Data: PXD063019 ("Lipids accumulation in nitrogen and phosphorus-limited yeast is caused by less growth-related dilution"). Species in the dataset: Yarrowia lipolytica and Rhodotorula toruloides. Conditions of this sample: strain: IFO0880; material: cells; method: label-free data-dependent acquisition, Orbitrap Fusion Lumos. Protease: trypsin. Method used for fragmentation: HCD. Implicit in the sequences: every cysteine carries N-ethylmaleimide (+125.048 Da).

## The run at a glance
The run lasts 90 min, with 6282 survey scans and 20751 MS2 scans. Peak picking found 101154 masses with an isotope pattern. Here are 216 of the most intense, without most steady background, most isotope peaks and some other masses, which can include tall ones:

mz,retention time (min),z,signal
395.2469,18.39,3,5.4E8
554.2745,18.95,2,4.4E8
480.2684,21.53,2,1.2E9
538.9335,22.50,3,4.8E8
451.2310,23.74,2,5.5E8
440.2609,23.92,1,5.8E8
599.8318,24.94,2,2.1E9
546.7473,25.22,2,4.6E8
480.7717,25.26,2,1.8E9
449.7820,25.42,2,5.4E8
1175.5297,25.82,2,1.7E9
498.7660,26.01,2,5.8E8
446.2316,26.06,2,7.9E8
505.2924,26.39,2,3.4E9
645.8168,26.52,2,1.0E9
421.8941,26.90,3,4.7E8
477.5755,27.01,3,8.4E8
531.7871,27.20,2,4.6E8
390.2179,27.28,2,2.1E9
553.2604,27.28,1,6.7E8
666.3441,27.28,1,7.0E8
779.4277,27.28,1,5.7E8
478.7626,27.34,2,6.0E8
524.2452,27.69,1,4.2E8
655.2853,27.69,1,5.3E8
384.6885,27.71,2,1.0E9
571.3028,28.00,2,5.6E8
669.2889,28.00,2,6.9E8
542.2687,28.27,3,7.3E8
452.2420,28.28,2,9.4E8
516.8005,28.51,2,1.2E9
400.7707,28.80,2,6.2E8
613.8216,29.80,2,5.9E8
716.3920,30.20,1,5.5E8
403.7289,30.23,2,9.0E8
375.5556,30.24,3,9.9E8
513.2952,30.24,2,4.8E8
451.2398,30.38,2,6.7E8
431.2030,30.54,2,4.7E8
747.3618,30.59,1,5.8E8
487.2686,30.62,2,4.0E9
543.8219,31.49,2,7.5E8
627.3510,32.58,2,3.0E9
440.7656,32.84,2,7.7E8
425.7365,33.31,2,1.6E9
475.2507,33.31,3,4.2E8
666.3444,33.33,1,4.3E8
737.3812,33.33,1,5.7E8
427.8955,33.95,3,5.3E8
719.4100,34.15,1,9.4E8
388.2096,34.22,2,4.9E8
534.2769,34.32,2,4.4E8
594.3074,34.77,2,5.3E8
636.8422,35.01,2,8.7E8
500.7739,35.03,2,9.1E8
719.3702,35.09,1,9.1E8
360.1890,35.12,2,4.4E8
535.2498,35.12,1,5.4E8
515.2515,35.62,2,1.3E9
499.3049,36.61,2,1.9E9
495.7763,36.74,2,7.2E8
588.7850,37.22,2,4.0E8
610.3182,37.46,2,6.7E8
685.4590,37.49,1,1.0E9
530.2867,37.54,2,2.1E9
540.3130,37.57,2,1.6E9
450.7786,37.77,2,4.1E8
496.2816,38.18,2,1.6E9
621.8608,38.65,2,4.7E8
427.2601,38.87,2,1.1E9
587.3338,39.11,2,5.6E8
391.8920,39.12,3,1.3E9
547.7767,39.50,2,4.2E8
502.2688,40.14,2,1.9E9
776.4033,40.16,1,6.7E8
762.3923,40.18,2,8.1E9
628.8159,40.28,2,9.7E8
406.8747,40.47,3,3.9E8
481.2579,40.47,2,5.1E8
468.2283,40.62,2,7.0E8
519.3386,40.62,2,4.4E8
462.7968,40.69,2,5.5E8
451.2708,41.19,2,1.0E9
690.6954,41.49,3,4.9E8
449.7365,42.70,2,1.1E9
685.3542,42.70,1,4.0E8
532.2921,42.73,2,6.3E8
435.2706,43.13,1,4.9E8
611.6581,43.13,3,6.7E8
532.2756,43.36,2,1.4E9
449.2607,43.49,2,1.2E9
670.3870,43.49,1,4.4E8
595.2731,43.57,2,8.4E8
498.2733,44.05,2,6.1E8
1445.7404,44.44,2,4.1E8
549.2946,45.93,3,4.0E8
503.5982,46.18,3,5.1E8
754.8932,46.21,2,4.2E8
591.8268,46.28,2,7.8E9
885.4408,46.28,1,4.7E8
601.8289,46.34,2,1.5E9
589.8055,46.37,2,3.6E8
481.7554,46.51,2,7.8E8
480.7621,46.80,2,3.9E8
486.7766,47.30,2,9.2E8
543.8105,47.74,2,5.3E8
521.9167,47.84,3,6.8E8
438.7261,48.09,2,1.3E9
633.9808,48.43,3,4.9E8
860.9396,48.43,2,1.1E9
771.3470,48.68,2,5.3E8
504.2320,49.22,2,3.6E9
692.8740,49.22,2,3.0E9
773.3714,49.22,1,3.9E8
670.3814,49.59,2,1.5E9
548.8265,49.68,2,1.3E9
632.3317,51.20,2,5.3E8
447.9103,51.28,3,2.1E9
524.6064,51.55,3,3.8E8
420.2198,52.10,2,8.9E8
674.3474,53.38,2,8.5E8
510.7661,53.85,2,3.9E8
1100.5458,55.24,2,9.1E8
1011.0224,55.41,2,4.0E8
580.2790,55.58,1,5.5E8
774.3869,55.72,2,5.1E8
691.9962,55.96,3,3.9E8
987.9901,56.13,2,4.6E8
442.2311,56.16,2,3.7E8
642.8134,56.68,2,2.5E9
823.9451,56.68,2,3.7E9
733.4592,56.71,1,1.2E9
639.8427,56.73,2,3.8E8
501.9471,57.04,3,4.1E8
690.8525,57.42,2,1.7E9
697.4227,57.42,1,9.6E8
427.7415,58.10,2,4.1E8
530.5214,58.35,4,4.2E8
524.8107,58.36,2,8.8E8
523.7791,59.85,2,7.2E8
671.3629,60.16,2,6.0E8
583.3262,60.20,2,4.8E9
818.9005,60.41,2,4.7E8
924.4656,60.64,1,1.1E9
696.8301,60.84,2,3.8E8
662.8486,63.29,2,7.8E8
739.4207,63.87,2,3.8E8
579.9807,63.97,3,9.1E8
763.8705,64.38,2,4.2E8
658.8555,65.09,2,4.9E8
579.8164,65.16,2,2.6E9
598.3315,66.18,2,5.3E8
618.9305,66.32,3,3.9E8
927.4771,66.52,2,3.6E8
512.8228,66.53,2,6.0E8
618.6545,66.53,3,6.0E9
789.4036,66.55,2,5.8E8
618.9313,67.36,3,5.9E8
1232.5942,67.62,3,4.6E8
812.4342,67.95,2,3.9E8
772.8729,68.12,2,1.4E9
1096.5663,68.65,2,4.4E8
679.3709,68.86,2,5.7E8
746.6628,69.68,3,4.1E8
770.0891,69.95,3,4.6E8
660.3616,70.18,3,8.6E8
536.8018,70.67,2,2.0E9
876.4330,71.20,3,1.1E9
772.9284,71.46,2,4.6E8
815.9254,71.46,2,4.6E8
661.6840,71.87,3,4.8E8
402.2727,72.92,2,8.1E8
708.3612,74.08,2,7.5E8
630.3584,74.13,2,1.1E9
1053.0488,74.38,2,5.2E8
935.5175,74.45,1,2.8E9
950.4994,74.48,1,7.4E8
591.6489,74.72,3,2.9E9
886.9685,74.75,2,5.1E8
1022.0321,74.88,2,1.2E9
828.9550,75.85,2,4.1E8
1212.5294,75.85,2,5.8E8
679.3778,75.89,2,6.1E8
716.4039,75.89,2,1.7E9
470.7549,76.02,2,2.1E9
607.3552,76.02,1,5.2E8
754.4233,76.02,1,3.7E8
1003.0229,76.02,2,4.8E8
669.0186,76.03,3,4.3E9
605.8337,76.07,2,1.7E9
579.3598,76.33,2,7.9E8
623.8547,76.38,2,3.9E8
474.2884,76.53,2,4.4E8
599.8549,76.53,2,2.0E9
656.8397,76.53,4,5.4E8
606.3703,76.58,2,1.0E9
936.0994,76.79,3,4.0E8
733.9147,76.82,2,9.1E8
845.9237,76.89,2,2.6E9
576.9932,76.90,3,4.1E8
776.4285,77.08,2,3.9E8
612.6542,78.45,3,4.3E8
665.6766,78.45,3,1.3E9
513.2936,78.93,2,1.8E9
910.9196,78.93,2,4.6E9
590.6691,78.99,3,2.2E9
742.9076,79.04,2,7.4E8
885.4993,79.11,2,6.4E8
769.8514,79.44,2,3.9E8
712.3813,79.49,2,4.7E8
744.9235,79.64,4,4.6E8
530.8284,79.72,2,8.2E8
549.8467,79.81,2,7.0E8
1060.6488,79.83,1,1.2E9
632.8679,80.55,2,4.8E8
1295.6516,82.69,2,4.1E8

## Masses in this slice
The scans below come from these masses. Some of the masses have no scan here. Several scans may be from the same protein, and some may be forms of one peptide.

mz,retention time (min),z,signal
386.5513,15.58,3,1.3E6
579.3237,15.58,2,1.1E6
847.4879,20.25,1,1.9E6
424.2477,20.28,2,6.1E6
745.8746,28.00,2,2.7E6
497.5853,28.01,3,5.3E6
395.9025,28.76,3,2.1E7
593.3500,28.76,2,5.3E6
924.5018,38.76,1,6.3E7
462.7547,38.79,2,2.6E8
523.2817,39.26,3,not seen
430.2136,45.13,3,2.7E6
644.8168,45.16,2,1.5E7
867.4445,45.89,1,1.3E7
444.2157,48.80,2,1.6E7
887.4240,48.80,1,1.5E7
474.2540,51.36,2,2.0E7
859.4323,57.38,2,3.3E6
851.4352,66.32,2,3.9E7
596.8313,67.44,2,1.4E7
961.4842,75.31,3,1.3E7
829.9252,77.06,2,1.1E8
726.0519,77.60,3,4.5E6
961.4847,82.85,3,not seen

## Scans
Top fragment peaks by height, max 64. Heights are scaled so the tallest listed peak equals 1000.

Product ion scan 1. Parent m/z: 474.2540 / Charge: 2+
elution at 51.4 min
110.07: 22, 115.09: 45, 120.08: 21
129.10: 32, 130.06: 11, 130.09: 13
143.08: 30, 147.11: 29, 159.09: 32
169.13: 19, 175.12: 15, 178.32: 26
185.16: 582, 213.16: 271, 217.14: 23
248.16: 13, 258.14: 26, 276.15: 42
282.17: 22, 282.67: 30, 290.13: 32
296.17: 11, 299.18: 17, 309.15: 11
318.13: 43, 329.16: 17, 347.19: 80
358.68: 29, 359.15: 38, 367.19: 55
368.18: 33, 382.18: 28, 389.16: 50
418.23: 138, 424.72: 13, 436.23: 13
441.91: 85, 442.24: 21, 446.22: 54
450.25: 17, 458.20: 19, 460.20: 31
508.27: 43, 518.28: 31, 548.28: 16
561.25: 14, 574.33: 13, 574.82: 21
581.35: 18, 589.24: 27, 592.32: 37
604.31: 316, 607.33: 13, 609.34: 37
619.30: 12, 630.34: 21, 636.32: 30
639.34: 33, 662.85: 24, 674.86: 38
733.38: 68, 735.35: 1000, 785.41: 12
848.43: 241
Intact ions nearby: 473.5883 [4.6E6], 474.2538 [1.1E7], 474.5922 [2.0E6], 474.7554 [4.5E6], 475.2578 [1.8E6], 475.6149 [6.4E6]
Labelled peaks: 147.11 (y(1)) | 276.15 (y(2)) | 347.19 (y(3)) | 418.23 (y(4)) | 604.31 (y(5)) | 735.35 (y(6)) | 368.18 (y(6)++) | 848.43 (y(7)) | 424.72 (y(7)++) | 213.16 (b(2)) | 129.10 (y(1)-H2O) | 130.09 (y(1)-NH3) | 258.14 (y(2)-H2O) | 185.16 (a(2)) | 115.09 (AA-CO internal) | 143.08 (AA internal) | 290.13 (MW-CO internal) | 318.13 (MW internal) | 329.16 (WAA internal) | 389.16 (MWA internal) | 458.20 (WAAE internal) | 460.20 (MWAA internal) | 159.09 (Imm-W)
Peptide call: VLMWAAEK (0.99)
Source protein: Translation initiation factor eIF2B subunit gamma (FGENESH: predicted gene_3.120, A0A0K3CAC8)

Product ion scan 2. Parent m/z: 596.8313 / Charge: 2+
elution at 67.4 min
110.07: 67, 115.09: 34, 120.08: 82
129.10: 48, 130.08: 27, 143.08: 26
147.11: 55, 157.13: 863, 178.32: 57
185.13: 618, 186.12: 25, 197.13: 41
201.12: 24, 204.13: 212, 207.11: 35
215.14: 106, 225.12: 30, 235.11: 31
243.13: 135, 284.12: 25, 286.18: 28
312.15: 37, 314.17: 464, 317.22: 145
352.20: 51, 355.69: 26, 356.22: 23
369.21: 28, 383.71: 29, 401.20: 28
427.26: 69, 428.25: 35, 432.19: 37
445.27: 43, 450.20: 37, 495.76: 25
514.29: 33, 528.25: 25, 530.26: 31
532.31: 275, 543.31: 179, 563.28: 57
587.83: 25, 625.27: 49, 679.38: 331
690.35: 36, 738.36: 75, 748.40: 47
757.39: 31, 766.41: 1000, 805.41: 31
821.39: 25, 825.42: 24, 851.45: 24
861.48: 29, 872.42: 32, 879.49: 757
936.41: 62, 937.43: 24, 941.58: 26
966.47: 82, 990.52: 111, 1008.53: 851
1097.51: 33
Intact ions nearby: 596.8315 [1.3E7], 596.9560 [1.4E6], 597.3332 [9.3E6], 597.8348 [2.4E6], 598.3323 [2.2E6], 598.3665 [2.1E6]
Labelled peaks: 147.11 (y(1)) | 204.13 (y(2)) | 317.22 (y(3)) | 445.27 (y(4)) | 532.31 (y(5)) | 679.38 (y(6)) | 766.41 (y(7)) | 383.71 (y(7)++) | 879.49 (y(8)) | 1008.53 (y(9)) | 185.13 (b(2)) | 314.17 (b(3)) | 427.26 (b(4)) | 514.29 (b(5)) | 129.10 (y(1)-H2O) | 130.08 (y(1)-NH3) | 186.12 (y(2)-H2O) | 428.25 (y(4)-NH3) | 861.48 (y(8)-H2O) | 990.52 (y(9)-H2O) | 495.76 (y(9)-H2O++) | 157.13 (a(2)) | 286.18 (a(3)) | 587.83 (prec-H2O++) | 201.12 (LS internal) | 207.11 (SF-CO internal) | 215.14 (LE-CO internal) | 225.12 (LE-H2O internal) | 235.11 (SF internal) | 243.13 (LE internal) | 450.20 (SFSQ internal) | 120.08 (Imm-F)
Peptide call: ALELSFSQIGK (0.99)
Source protein: ATP synthase subunit gamma (AAT19DRAFT_11958, A0A061B2X6)

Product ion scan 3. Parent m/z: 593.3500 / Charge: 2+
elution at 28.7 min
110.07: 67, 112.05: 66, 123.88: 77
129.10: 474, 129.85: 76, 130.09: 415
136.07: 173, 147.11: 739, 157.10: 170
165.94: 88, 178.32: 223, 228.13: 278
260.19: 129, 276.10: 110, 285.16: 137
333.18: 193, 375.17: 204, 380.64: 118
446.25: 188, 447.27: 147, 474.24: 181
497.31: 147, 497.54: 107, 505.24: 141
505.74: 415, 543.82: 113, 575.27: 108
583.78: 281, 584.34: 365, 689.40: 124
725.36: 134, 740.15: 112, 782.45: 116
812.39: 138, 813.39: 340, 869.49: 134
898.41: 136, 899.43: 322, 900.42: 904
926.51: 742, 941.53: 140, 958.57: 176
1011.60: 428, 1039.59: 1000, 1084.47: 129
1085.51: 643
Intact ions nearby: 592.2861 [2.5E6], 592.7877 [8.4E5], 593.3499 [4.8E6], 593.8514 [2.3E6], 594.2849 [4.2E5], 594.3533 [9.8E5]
Labelled peaks: 147.11 (y(1)) | 260.19 (y(2)) | 689.40 (y(7)) | 958.57 (y(9)) | 543.82 (y(10)++) | 228.13 (b(2)) | 497.31 (b(4)) | 782.45 (b(7)) | 869.49 (b(8)) | 926.51 (b(9)) | 1039.59 (b(10)) | 129.10 (y(1)-H2O) | 130.09 (y(1)-NH3) | 941.53 (y(9)-NH3) | 1011.60 (a(10)) | 584.34 (prec-H2O++)
Peptide call: VQIRPTSSGLK (0.99)
Source protein: MoaB/Mog domain-containing protein (AAT19DRAFT_9166, A0A2T0AJB2)

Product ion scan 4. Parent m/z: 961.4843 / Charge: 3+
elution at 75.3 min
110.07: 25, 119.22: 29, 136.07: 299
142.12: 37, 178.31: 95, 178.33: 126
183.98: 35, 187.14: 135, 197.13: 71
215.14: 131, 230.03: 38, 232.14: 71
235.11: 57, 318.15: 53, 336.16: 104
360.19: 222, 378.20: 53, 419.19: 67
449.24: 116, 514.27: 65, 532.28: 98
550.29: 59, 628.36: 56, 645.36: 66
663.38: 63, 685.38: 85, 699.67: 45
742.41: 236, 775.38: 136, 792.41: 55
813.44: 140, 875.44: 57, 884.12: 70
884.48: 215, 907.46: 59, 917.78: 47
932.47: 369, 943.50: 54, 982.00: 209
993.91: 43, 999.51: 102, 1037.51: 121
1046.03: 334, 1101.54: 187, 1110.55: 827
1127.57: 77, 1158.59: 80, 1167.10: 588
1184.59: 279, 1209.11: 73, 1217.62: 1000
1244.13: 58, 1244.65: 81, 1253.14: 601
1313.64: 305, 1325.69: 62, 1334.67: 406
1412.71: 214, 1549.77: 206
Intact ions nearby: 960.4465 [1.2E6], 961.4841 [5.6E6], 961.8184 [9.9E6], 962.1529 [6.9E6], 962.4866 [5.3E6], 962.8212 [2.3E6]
Labelled peaks: 232.14 (y(2)) | 628.36 (y(5)) | 685.38 (y(6)) | 742.41 (y(7)) | 813.44 (y(8)) | 884.48 (y(9)) | 999.51 (y(10)) | 1127.57 (y(12)) | 1184.59 (y(13)) | 1313.64 (y(14)) | 1412.71 (y(15)) | 1549.77 (y(16)) | 775.38 (y(16)++) | 875.44 (y(18)++) | 932.47 (y(19)++) | 982.00 (y(20)++) | 1046.03 (y(21)++) | 1110.55 (y(22)++) | 1167.10 (y(23)++) | 1217.62 (y(24)++) | 1253.14 (y(25)++) | 1334.67 (y(26)++) | 215.14 (b(2)) | 378.20 (b(3)) | 449.24 (b(4)) | 550.29 (b(5)) | 663.38 (b(6)) | 1037.51 (y(21)-NH3++) | 1101.54 (y(22)-H2O++) | 1158.59 (y(23)-NH3++) | 1209.11 (y(24)-NH3++) | 1244.13 (y(25)-H2O++) | 197.13 (b(2)-H2O) | 360.19 (b(3)-H2O) | 532.28 (b(5)-H2O) | 645.36 (b(6)-H2O) | 187.14 (a(2)) | 318.15 (TYA-H2O internal) | 336.16 (TYA internal) | 110.07 (Imm-H) | 136.07 (Imm-Y)
Peptide call: LTYATLEQVNSLHVEGGADAAGGPLWGR (0.99)
Source protein: Uncharacterized protein (FGENESH: predicted gene_5.106, A0A0K3CDS1)

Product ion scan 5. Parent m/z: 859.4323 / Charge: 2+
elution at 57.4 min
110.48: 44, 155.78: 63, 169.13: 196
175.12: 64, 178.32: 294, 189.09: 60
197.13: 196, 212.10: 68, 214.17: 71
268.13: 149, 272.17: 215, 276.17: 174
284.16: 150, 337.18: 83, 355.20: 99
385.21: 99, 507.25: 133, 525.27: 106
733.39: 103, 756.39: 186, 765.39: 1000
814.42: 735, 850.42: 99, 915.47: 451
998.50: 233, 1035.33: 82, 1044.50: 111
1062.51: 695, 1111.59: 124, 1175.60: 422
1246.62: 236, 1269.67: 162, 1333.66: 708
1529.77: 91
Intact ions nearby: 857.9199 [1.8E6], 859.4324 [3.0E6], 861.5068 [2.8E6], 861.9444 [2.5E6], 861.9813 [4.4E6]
Labelled peaks: 175.12 (y(1)) | 276.17 (y(2)) | 814.42 (y(7)) | 915.47 (y(8)) | 1062.51 (y(9)) | 1175.60 (y(10)) | 1246.62 (y(11)) | 1333.66 (y(12)) | 1529.77 (y(14)) | 765.39 (y(14)++) | 189.09 (b(2)) | 385.21 (b(4)) | 998.50 (y(9)-CH4SO) | 1044.50 (y(9)-H2O) | 1111.59 (y(10)-CH4SO) | 733.39 (y(14)-CH4SO++) | 756.39 (y(14)-H2O++) | 268.13 (b(3)-H2O) | 525.27 (b(6)-H2O) | 850.42 (prec-H2O++) | 169.13 (PV-CO internal) | 197.13 (PV internal) | 284.16 (PVS internal) | 355.20 (PVSA internal)
Peptide call: STPVSAIM(ox)TPNPMVTR (0.99)
Source protein: Uncharacterized protein (FGENESH: predicted gene_5.106, A0A0K3CDS1)

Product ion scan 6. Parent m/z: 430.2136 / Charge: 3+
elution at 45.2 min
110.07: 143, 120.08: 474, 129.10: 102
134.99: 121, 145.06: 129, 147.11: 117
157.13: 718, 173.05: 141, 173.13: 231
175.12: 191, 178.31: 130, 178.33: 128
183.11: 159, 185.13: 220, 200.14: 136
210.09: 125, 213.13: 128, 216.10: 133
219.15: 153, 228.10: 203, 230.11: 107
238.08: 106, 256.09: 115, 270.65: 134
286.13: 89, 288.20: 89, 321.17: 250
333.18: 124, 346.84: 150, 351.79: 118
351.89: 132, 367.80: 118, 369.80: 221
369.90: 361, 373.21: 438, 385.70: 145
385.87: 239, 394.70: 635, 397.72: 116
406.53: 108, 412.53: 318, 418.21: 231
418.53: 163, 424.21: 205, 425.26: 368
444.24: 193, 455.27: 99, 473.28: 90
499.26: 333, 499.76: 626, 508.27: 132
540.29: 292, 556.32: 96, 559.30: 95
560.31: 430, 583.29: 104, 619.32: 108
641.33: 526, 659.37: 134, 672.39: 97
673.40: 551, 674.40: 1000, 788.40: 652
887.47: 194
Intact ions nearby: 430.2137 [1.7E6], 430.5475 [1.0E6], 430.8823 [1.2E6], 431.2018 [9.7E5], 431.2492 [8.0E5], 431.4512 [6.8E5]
Labelled peaks: 175.12 (y(1)) | 288.20 (y(2)) | 425.26 (y(3)) | 213.13 (y(3)++) | 540.29 (y(4)) | 270.65 (y(4)++) | 641.33 (y(5)) | 321.17 (y(5)++) | 788.40 (y(6)) | 394.70 (y(6)++) | 887.47 (y(7)) | 444.24 (y(7)++) | 508.27 (y(8)++) | 173.05 (b(2)) | 385.70 (y(6)-H2O++) | 499.26 (y(8)-H2O++) | 499.76 (y(8)-NH3++) | 256.09 (b(3)-H2O) | 145.06 (a(2)) | 424.21 (prec-H2O+++) | 230.11 (TQ internal) | 110.07 (Imm-H) | 120.08 (Imm-F)
Peptide call: DGTQVFTDHLR (0.99)
Source protein: beta-N-acetylhexosaminidase (RHTO0S_01e15302g, A0A061AN32)

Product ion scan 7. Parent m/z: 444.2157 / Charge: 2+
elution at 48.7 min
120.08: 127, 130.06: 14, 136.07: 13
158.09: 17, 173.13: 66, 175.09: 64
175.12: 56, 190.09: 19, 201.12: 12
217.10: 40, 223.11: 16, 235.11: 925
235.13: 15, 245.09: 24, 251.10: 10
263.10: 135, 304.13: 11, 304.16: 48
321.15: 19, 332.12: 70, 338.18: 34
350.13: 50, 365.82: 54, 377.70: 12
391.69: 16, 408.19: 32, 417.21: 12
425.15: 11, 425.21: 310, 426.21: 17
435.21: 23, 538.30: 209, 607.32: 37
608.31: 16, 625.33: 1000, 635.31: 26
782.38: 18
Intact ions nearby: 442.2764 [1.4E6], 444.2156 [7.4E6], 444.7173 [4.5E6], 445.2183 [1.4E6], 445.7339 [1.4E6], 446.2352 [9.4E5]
Labelled peaks: 175.12 (y(1)) | 338.18 (y(2)) | 425.21 (y(3)) | 538.30 (y(4)) | 625.33 (y(5)) | 263.10 (b(2)) | 350.13 (b(3)) | 158.09 (y(1)-NH3) | 321.15 (y(2)-NH3) | 408.19 (y(3)-NH3) | 607.32 (y(5)-H2O) | 608.31 (y(5)-NH3) | 304.16 (y(5)-H2O++) | 377.70 (y(6)-H2O++) | 245.09 (b(2)-H2O) | 332.12 (b(3)-H2O) | 235.11 (a(2)) | 435.21 (prec-H2O++) | 173.13 (SI-CO internal) | 201.12 (SI internal) | 223.11 (SY-CO internal) | 251.10 (SY internal) | 120.08 (Imm-F) | 136.07 (Imm-Y)
Peptide call: DFSISYR (0.99)
Source protein: Uncharacterized protein (FGENESH: predicted gene_5.106, A0A0K3CDS1)

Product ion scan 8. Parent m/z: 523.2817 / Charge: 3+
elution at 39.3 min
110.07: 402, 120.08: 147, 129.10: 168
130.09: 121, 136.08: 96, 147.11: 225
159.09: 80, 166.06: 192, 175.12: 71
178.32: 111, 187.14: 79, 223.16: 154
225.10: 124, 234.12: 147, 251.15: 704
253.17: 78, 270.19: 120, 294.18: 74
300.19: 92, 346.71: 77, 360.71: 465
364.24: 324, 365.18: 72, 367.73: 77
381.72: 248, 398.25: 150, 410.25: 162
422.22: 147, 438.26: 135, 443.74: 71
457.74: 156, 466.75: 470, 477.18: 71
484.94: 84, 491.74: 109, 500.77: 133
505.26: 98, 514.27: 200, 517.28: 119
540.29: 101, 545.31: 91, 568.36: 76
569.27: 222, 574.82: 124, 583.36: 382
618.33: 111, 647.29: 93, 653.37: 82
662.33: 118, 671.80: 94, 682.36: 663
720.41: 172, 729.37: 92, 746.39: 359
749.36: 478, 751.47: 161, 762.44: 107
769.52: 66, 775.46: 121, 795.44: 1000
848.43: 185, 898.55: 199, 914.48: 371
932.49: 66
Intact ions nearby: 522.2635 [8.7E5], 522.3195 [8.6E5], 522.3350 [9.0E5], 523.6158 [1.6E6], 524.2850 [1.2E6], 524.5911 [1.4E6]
Labelled peaks: 147.11 (y(1)) | 662.33 (y(6)) | 749.36 (y(7)) | 848.43 (y(8)) | 484.94 (y(13)+++) | 583.36 (b(5)) | 720.41 (b(6)) | 360.71 (b(6)++) | 410.25 (b(7)++) | 574.82 (b(11)++) | 618.33 (b(12)++) | 129.10 (y(1)-H2O) | 130.09 (y(1)-NH3) | 517.28 (prec-H2O+++) | 110.07 (Imm-H) | 159.09 (Imm-W)
Peptide call: DRVVLHVSGGQSWK (0.99)
Source protein: Uncharacterized protein (FGENESH: predicted gene_5.106, A0A0K3CDS1)

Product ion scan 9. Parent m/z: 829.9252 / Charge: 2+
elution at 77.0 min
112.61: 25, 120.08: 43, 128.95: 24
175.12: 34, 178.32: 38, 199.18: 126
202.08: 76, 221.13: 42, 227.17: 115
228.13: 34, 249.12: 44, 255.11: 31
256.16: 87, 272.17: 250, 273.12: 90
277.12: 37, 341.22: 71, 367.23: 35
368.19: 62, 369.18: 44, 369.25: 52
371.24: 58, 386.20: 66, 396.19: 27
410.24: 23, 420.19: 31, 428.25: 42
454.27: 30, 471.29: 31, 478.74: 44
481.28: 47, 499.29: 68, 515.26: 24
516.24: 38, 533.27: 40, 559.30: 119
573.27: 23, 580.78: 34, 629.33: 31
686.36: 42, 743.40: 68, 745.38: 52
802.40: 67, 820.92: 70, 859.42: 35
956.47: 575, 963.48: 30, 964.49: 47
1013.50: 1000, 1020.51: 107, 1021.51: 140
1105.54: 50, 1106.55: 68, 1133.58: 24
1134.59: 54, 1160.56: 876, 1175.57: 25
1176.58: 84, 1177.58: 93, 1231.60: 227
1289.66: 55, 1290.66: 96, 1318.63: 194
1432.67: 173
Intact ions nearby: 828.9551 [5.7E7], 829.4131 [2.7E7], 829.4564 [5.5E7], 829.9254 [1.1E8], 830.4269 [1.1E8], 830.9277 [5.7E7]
Labelled peaks: 175.12 (y(1)) | 272.17 (y(2)) | 371.24 (y(3)) | 559.30 (y(5)) | 745.38 (y(6)) | 802.40 (y(7)) | 859.42 (y(8)) | 956.47 (y(9)) | 478.74 (y(9)++) | 1013.50 (y(10)) | 1160.56 (y(11)) | 580.78 (y(11)++) | 1231.60 (y(12)) | 1318.63 (y(13)) | 1432.67 (y(14)) | 227.17 (b(2)) | 341.22 (b(3)) | 428.25 (b(4)) | 499.29 (b(5)) | 410.24 (b(4)-H2O) | 481.28 (b(5)-H2O) | 629.33 (b(6)-NH3) | 199.18 (a(2)) | 471.29 (a(5)) | 820.92 (prec-H2O++) | 202.08 (NS internal) | 228.13 (LN internal) | 255.11 (NSA-H2O internal) | 273.12 (NSA internal) | 386.20 (LNSA internal) | 420.19 (NSAF internal) | 120.08 (Imm-F)
Peptide call: ILNSAFGPGGWGMVPR (0.99)
Source protein: Mitochondrial genome maintenance protein MGM101 (AAT19DRAFT_12508, A0A2T0AGH4)
Looks chimeric with: TFFELGGYGPSVEVR [z=2] - 249.12 (b(2)) | 396.19 (b(3)) | 743.40 (y(7)) | 963.48 (y(9)) | 1020.51 (y(10))

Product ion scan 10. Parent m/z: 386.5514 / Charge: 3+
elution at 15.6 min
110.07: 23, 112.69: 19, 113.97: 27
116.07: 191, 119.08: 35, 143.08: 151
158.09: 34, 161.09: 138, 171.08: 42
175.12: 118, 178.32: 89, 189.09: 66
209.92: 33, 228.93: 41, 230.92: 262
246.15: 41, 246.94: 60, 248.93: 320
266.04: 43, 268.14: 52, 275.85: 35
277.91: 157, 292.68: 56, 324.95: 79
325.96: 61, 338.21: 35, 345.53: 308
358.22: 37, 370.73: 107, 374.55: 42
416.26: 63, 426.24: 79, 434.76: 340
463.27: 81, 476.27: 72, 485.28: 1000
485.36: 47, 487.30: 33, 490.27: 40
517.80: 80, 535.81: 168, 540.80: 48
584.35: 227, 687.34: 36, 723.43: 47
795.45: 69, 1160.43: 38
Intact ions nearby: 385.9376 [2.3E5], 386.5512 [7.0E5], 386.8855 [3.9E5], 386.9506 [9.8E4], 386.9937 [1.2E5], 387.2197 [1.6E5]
Labelled peaks: 175.12 (y(1)) | 246.15 (y(2)) | 416.26 (y(4)) | 487.30 (y(5)) | 584.35 (y(6)) | 292.68 (y(6)++) | 370.73 (y(7)++) | 434.76 (y(8)++) | 485.28 (y(9)++) | 535.81 (y(10)++) | 189.09 (b(2)) | 158.09 (y(1)-NH3) | 723.43 (y(7)-NH3) | 426.24 (y(8)-NH3++) | 476.27 (y(9)-H2O++) | 171.08 (b(2)-H2O) | 161.09 (a(2))
Peptide call: STTQRPAGIAR (0.99)
Source protein: Translation initiation factor eIF2B subunit gamma (FGENESH: predicted gene_3.120, A0A0K3CAC8)

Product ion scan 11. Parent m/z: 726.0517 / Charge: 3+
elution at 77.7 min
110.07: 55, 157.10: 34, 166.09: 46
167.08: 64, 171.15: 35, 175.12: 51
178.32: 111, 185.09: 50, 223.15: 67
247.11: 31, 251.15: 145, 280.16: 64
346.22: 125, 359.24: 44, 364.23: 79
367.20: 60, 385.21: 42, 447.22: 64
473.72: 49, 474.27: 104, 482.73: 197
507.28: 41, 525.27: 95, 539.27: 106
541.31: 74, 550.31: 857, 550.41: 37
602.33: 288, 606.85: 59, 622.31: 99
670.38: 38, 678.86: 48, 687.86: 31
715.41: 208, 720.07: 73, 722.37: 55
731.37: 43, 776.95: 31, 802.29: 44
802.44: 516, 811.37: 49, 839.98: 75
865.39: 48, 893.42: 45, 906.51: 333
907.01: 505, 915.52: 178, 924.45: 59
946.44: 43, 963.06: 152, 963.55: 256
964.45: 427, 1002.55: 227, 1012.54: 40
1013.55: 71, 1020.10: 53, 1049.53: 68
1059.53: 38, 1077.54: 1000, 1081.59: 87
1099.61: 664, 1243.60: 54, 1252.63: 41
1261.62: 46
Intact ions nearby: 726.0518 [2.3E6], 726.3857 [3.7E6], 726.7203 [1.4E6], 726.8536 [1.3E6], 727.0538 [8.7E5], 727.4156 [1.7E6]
Labelled peaks: 175.12 (y(1)) | 359.24 (y(3)) | 474.27 (y(4)) | 602.33 (y(5)) | 715.41 (y(6)) | 802.44 (y(7)) | 915.52 (y(8)) | 1002.55 (y(9)) | 1099.61 (y(10)) | 550.31 (y(10)++) | 606.85 (y(11)++) | 247.11 (b(2)) | 893.42 (b(8)) | 447.22 (b(8)++) | 964.45 (b(9)) | 482.73 (b(9)++) | 1077.54 (b(10)) | 539.27 (b(10)++) | 1261.62 (b(12)) | 687.86 (b(13)++) | 731.37 (b(14)++) | 1081.59 (y(10)-H2O) | 541.31 (y(10)-H2O++) | 946.44 (b(9)-H2O) | 473.72 (b(9)-H2O++) | 1013.55 (b(10)-CH4SO) | 1059.53 (b(10)-H2O) | 1243.60 (b(12)-H2O) | 622.31 (b(12)-H2O++) | 678.86 (b(13)-H2O++) | 722.37 (b(14)-H2O++) | 157.10 (PS-CO internal) | 167.08 (PS-H2O internal) | 185.09 (PS internal) | 110.07 (Imm-H)
Peptide call: VM(ox)TPHPDVALPSLSIQDALR (0.99)
Source protein: Uncharacterized protein (FGENESH: predicted gene_5.106, A0A0K3CDS1)

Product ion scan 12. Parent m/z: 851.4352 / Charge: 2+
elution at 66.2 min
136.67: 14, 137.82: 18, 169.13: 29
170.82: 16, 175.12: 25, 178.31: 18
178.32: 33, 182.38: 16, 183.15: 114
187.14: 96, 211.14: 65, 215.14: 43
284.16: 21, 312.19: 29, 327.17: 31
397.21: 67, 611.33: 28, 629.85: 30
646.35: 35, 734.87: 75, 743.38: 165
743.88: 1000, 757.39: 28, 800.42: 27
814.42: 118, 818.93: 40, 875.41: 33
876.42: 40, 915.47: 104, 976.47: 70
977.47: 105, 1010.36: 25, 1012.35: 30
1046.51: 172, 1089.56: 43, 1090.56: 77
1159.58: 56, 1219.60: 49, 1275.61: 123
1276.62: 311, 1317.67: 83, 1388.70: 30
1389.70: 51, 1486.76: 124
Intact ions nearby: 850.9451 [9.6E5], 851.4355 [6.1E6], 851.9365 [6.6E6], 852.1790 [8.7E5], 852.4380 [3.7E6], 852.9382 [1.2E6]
Compared with scan 5, this peptide measures about 15.99 Da lighter. The peaks in common include scan 5's y(1), y(7) and y(8). Shifted by that mass, divided by the ion's charge: that scan's y(9) to 1046.51, y(10) to 1159.58, y(12) to 1317.67, y(14)++ to 757.39.
Labelled peaks: 175.12 (y(1)) | 814.42 (y(7)) | 915.47 (y(8)) | 1046.51 (y(9)) | 1159.58 (y(10)) | 1317.67 (y(12)) | 757.39 (y(14)++)
Peptide call: STPVSAIMTPNPMVTR (0.90)
Source protein: Uncharacterized protein (FGENESH: predicted gene_5.106, A0A0K3CDS1)

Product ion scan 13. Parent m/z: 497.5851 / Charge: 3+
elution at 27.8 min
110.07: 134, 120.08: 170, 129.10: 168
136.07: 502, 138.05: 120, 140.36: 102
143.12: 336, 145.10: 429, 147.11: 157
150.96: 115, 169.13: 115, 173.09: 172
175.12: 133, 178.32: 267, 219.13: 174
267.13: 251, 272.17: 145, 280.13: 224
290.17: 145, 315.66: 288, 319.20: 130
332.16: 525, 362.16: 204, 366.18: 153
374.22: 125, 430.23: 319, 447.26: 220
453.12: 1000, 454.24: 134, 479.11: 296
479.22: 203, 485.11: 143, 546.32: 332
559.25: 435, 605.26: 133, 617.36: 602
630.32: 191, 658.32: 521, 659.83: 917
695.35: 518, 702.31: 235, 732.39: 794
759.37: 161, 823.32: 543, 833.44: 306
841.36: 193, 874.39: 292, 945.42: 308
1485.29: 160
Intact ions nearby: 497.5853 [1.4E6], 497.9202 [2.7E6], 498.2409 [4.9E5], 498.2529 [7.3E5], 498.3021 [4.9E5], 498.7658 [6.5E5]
Labelled peaks: 147.11 (y(1)) | 319.20 (y(3)) | 447.26 (y(4)) | 546.32 (y(5)) | 617.36 (y(6)) | 732.39 (y(7)) | 833.44 (y(8)) | 659.83 (y(12)++) | 695.35 (y(13)++) | 173.09 (b(2)) | 559.25 (b(5)) | 280.13 (b(5)++) | 658.32 (b(6)) | 759.37 (b(7)) | 874.39 (b(8)) | 945.42 (b(9)) | 129.10 (y(1)-H2O) | 430.23 (y(4)-NH3) | 145.10 (a(2)) | 630.32 (a(6))
Peptide call: TADRDVTDAVQTAK (0.99)
Source protein: Uncharacterized protein (FGENESH: predicted gene_5.106, A0A0K3CDS1)

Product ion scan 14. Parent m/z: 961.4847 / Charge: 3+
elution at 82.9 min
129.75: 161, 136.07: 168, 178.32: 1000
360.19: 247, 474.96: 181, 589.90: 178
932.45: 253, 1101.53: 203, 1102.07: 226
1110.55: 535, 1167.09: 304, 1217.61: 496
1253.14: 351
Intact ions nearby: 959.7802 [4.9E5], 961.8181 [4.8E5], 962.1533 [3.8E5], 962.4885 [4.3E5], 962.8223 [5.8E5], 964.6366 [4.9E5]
Same precursor as scan 4, but 8 min later. Shared peaks include scan 4's y(19)++, y(22)++, y(23)++, y(24)++ and y(25)++.
Labelled peaks: 932.45 (y(19)++) | 1110.55 (y(22)++) | 1167.09 (y(23)++) | 1217.61 (y(24)++) | 1253.14 (y(25)++) | 1101.53 (y(22)-H2O++) | 360.19 (b(3)-H2O) | 136.07 (Imm-Y)
Peptide call: LTYATLEQVNSLHVEGGADAAGGPLWGR (0.60)
Source protein: Uncharacterized protein (FGENESH: predicted gene_5.106, A0A0K3CDS1), if the peptide is right

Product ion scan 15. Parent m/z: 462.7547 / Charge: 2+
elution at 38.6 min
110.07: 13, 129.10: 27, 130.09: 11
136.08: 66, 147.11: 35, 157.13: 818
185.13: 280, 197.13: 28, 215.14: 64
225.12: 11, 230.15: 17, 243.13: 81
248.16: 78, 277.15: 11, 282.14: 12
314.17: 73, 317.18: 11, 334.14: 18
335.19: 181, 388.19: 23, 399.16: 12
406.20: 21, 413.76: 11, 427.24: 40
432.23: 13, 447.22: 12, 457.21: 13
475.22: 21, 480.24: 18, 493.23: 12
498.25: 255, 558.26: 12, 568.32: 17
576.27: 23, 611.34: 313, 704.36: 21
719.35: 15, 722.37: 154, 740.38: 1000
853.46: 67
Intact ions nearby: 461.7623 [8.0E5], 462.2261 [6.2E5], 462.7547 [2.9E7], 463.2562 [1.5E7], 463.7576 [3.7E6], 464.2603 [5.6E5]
Labelled peaks: 147.11 (y(1)) | 248.16 (y(2)) | 335.19 (y(3)) | 498.25 (y(4)) | 611.34 (y(5)) | 740.38 (y(6)) | 853.46 (y(7)) | 427.24 (y(7)++) | 185.13 (b(2)) | 314.17 (b(3)) | 129.10 (y(1)-H2O) | 130.09 (y(1)-NH3) | 230.15 (y(2)-H2O) | 317.18 (y(3)-H2O) | 480.24 (y(4)-H2O) | 722.37 (y(6)-H2O) | 157.13 (a(2)) | 215.14 (LE-CO internal) | 225.12 (LE-H2O internal) | 243.13 (LE internal) | 277.15 (IY internal) | 388.19 (EIY-H2O internal) | 406.20 (EIY internal) | 493.23 (EIYS internal) | 136.08 (Imm-Y)
Peptide call: ALEIYSTK (0.99)
Source protein: ATP synthase subunit gamma (AAT19DRAFT_11958, A0A061B2X6)

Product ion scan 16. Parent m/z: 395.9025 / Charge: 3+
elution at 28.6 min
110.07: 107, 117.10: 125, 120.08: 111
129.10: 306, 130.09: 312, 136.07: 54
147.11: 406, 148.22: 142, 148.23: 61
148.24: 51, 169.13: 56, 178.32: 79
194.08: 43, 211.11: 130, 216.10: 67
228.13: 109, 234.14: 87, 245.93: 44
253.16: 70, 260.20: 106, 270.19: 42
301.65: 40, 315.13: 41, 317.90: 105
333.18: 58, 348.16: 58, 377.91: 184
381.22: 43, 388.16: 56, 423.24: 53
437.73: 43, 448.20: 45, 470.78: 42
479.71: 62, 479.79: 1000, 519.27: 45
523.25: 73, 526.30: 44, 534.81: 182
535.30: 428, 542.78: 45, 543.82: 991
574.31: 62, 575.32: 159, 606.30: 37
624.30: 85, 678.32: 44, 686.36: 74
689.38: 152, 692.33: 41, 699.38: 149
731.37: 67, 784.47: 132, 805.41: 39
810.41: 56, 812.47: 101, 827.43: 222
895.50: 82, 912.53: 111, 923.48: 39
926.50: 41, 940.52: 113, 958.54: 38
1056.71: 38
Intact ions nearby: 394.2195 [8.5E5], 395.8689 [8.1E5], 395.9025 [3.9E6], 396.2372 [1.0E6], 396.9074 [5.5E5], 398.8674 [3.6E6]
Same neutral mass as scan 3, at another charge and at about the same time. Recurring here: that scan's b(2), b(9), y(1), y(2), y(7) and y(10)++.
Labelled peaks: 147.11 (y(1)) | 260.20 (y(2)) | 689.38 (y(7)) | 423.24 (y(8)++) | 479.79 (y(9)++) | 543.82 (y(10)++) | 228.13 (b(2)) | 926.50 (b(9)) | 129.10 (y(1)-H2O) | 130.09 (y(1)-NH3) | 574.31 (y(6)-H2O) | 470.78 (y(9)-H2O++) | 534.81 (y(10)-H2O++) | 535.30 (y(10)-NH3++) | 211.11 (b(2)-NH3) | 270.19 (IR internal)
Peptide call: VQIRPTSSGLK (0.99)
Source protein: MoaB/Mog domain-containing protein (AAT19DRAFT_9166, A0A2T0AJB2)

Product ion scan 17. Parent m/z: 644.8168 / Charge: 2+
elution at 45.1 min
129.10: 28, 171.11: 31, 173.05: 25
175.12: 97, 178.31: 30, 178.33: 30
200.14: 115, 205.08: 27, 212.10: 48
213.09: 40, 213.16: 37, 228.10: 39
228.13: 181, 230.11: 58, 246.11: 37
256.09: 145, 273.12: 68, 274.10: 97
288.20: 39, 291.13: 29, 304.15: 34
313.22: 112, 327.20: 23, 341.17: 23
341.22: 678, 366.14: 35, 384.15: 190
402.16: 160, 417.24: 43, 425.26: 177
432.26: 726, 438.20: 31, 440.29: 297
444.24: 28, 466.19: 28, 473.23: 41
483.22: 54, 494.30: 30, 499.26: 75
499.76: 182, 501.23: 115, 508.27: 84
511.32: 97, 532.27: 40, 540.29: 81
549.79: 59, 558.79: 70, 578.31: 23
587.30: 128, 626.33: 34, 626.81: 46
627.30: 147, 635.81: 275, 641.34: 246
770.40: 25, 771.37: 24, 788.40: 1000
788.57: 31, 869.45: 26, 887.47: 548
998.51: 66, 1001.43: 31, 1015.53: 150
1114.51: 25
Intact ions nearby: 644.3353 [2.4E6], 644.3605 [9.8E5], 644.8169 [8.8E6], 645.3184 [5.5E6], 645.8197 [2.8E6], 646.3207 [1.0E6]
The same neutral mass as scan 6, at another charge and at about the same time. Shared peaks include scan 6's y(2), y(3), y(4), y(5), y(6), y(7), y(7)++ and y(8)++.
Labelled peaks: 175.12 (y(1)) | 288.20 (y(2)) | 425.26 (y(3)) | 540.29 (y(4)) | 641.34 (y(5)) | 788.40 (y(6)) | 887.47 (y(7)) | 444.24 (y(7)++) | 1015.53 (y(8)) | 508.27 (y(8)++) | 558.79 (y(9)++) | 587.30 (y(10)++) | 173.05 (b(2)) | 274.10 (b(3)) | 402.16 (b(4)) | 501.23 (b(5)) | 1001.43 (b(9)) | 1114.51 (b(10)) | 770.40 (y(6)-H2O) | 771.37 (y(6)-NH3) | 998.51 (y(8)-NH3) | 499.26 (y(8)-H2O++) | 499.76 (y(8)-NH3++) | 549.79 (y(9)-H2O++) | 256.09 (b(3)-H2O) | 384.15 (b(4)-H2O) | 483.22 (b(5)-H2O) | 246.11 (a(3)) | 473.23 (a(5)) | 635.81 (prec-H2O++) | 200.14 (QV-CO internal) | 212.10 (TQ-H2O internal) | 228.13 (QV internal) | 230.11 (TQ internal)
Peptide call: DGTQVFTDHLR (0.99)
Source protein: beta-N-acetylhexosaminidase (RHTO0S_01e15302g, A0A061AN32)

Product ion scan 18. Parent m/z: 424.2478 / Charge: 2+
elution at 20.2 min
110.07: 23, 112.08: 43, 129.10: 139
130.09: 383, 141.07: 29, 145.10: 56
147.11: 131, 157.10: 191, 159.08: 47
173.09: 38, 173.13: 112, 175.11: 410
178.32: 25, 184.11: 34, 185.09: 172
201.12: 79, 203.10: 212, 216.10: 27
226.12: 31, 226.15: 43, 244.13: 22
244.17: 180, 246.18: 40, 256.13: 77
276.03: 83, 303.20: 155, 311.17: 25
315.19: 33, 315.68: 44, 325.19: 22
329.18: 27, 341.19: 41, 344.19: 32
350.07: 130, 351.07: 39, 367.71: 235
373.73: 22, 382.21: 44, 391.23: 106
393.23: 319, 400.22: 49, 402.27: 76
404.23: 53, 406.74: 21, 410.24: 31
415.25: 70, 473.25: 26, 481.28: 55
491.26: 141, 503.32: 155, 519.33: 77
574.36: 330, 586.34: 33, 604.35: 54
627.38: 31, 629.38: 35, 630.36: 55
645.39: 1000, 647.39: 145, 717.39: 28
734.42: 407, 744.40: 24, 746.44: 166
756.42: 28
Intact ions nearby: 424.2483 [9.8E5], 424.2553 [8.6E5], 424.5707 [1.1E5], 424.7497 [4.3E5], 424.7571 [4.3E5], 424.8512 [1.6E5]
Labelled peaks: 147.11 (y(1)) | 246.18 (y(2)) | 303.20 (y(3)) | 402.27 (y(4)) | 503.32 (y(5)) | 574.36 (y(6)) | 645.39 (y(7)) | 746.44 (y(8)) | 373.73 (y(8)++) | 203.10 (b(2)) | 129.10 (y(1)-H2O) | 130.09 (y(1)-NH3) | 627.38 (y(7)-H2O) | 185.09 (b(2)-H2O) | 256.13 (b(3)-H2O) | 175.11 (a(2)) | 145.10 (TA-CO internal) | 157.10 (VG internal) | 173.09 (TA internal) | 173.13 (TV-CO internal) | 201.12 (TV internal) | 329.18 (ATVG internal)
Peptide call: TTAATVGVK (0.99)
Source protein: Uncharacterized protein (FGENESH: predicted gene_5.106, A0A0K3CDS1)

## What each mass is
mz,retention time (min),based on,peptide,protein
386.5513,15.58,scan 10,STTQRPAGIAR,Translation initiation factor eIF2B subunit gamma (A0A0K3CAC8)
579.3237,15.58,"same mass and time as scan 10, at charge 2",STTQRPAGIAR,Translation initiation factor eIF2B subunit gamma (A0A0K3CAC8)
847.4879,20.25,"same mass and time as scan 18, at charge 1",TTAATVGVK,Uncharacterized protein (A0A0K3CDS1)
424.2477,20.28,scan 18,TTAATVGVK,Uncharacterized protein (A0A0K3CDS1)
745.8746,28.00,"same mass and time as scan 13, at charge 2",TADRDVTDAVQTAK,Uncharacterized protein (A0A0K3CDS1)
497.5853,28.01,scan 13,TADRDVTDAVQTAK,Uncharacterized protein (A0A0K3CDS1)
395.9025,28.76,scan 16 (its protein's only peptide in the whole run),VQIRPTSSGLK,MoaB/Mog domain-containing protein (A0A2T0AJB2) (rests on one peptide)
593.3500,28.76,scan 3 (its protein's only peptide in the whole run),VQIRPTSSGLK,MoaB/Mog domain-containing protein (A0A2T0AJB2) (rests on one peptide)
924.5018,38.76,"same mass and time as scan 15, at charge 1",ALEIYSTK,ATP synthase subunit gamma (A0A061B2X6)
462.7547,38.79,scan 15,ALEIYSTK,ATP synthase subunit gamma (A0A061B2X6)
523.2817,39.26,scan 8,DRVVLHVSGGQSWK,Uncharacterized protein (A0A0K3CDS1)
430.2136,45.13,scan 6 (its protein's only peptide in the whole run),DGTQVFTDHLR,beta-N-acetylhexosaminidase (A0A061AN32) (rests on one peptide)
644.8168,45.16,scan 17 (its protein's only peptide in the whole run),DGTQVFTDHLR,beta-N-acetylhexosaminidase (A0A061AN32) (rests on one peptide)
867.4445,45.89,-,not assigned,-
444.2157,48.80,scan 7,DFSISYR,Uncharacterized protein (A0A0K3CDS1)
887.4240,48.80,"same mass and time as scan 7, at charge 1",DFSISYR,Uncharacterized protein (A0A0K3CDS1)
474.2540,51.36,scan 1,VLMWAAEK,Translation initiation factor eIF2B subunit gamma (A0A0K3CAC8)
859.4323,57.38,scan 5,STPVSAIM(ox)TPNPMVTR,Uncharacterized protein (A0A0K3CDS1)
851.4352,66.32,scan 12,STPVSAIMTPNPMVTR,Uncharacterized protein (A0A0K3CDS1)
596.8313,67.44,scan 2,ALELSFSQIGK,ATP synthase subunit gamma (A0A061B2X6)
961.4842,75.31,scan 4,LTYATLEQVNSLHVEGGADAAGGPLWGR,Uncharacterized protein (A0A0K3CDS1)
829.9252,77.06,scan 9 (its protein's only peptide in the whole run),ILNSAFGPGGWGMVPR,Mitochondrial genome maintenance protein MGM101 (A0A2T0AGH4) (rests on one peptide)
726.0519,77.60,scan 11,VM(ox)TPHPDVALPSLSIQDALR,Uncharacterized protein (A0A0K3CDS1)
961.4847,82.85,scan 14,LTYATLEQVNSLHVEGGADAAGGPLWGR (uncertain),"Uncharacterized protein (A0A0K3CDS1), if the peptide is right"

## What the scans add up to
- Scans 1 and 10: 2 peptides of Translation initiation factor eIF2B subunit gamma (FGENESH: predicted gene_3.120, A0A0K3CAC8). These scans cover residues 141-148 and 329-339 of its 553 residues.
- Scans 2 and 15: 2 peptides of ATP synthase subunit gamma (AAT19DRAFT_11958, A0A061B2X6). These scans cover residues 155-165 and 207-214 of its 304 residues.
- Scans 4, 5, 7, 8, 11, 12, 13 and 18: 7 peptides of Uncharacterized protein (FGENESH: predicted gene_5.106, A0A0K3CDS1). These scans cover residues 961-976, 1078-1086, 1142-1161, 1189-1216, 1373-1379, 1389-1402 and 1407-1420 of its 1559 residues. Scan 14 may belong here too.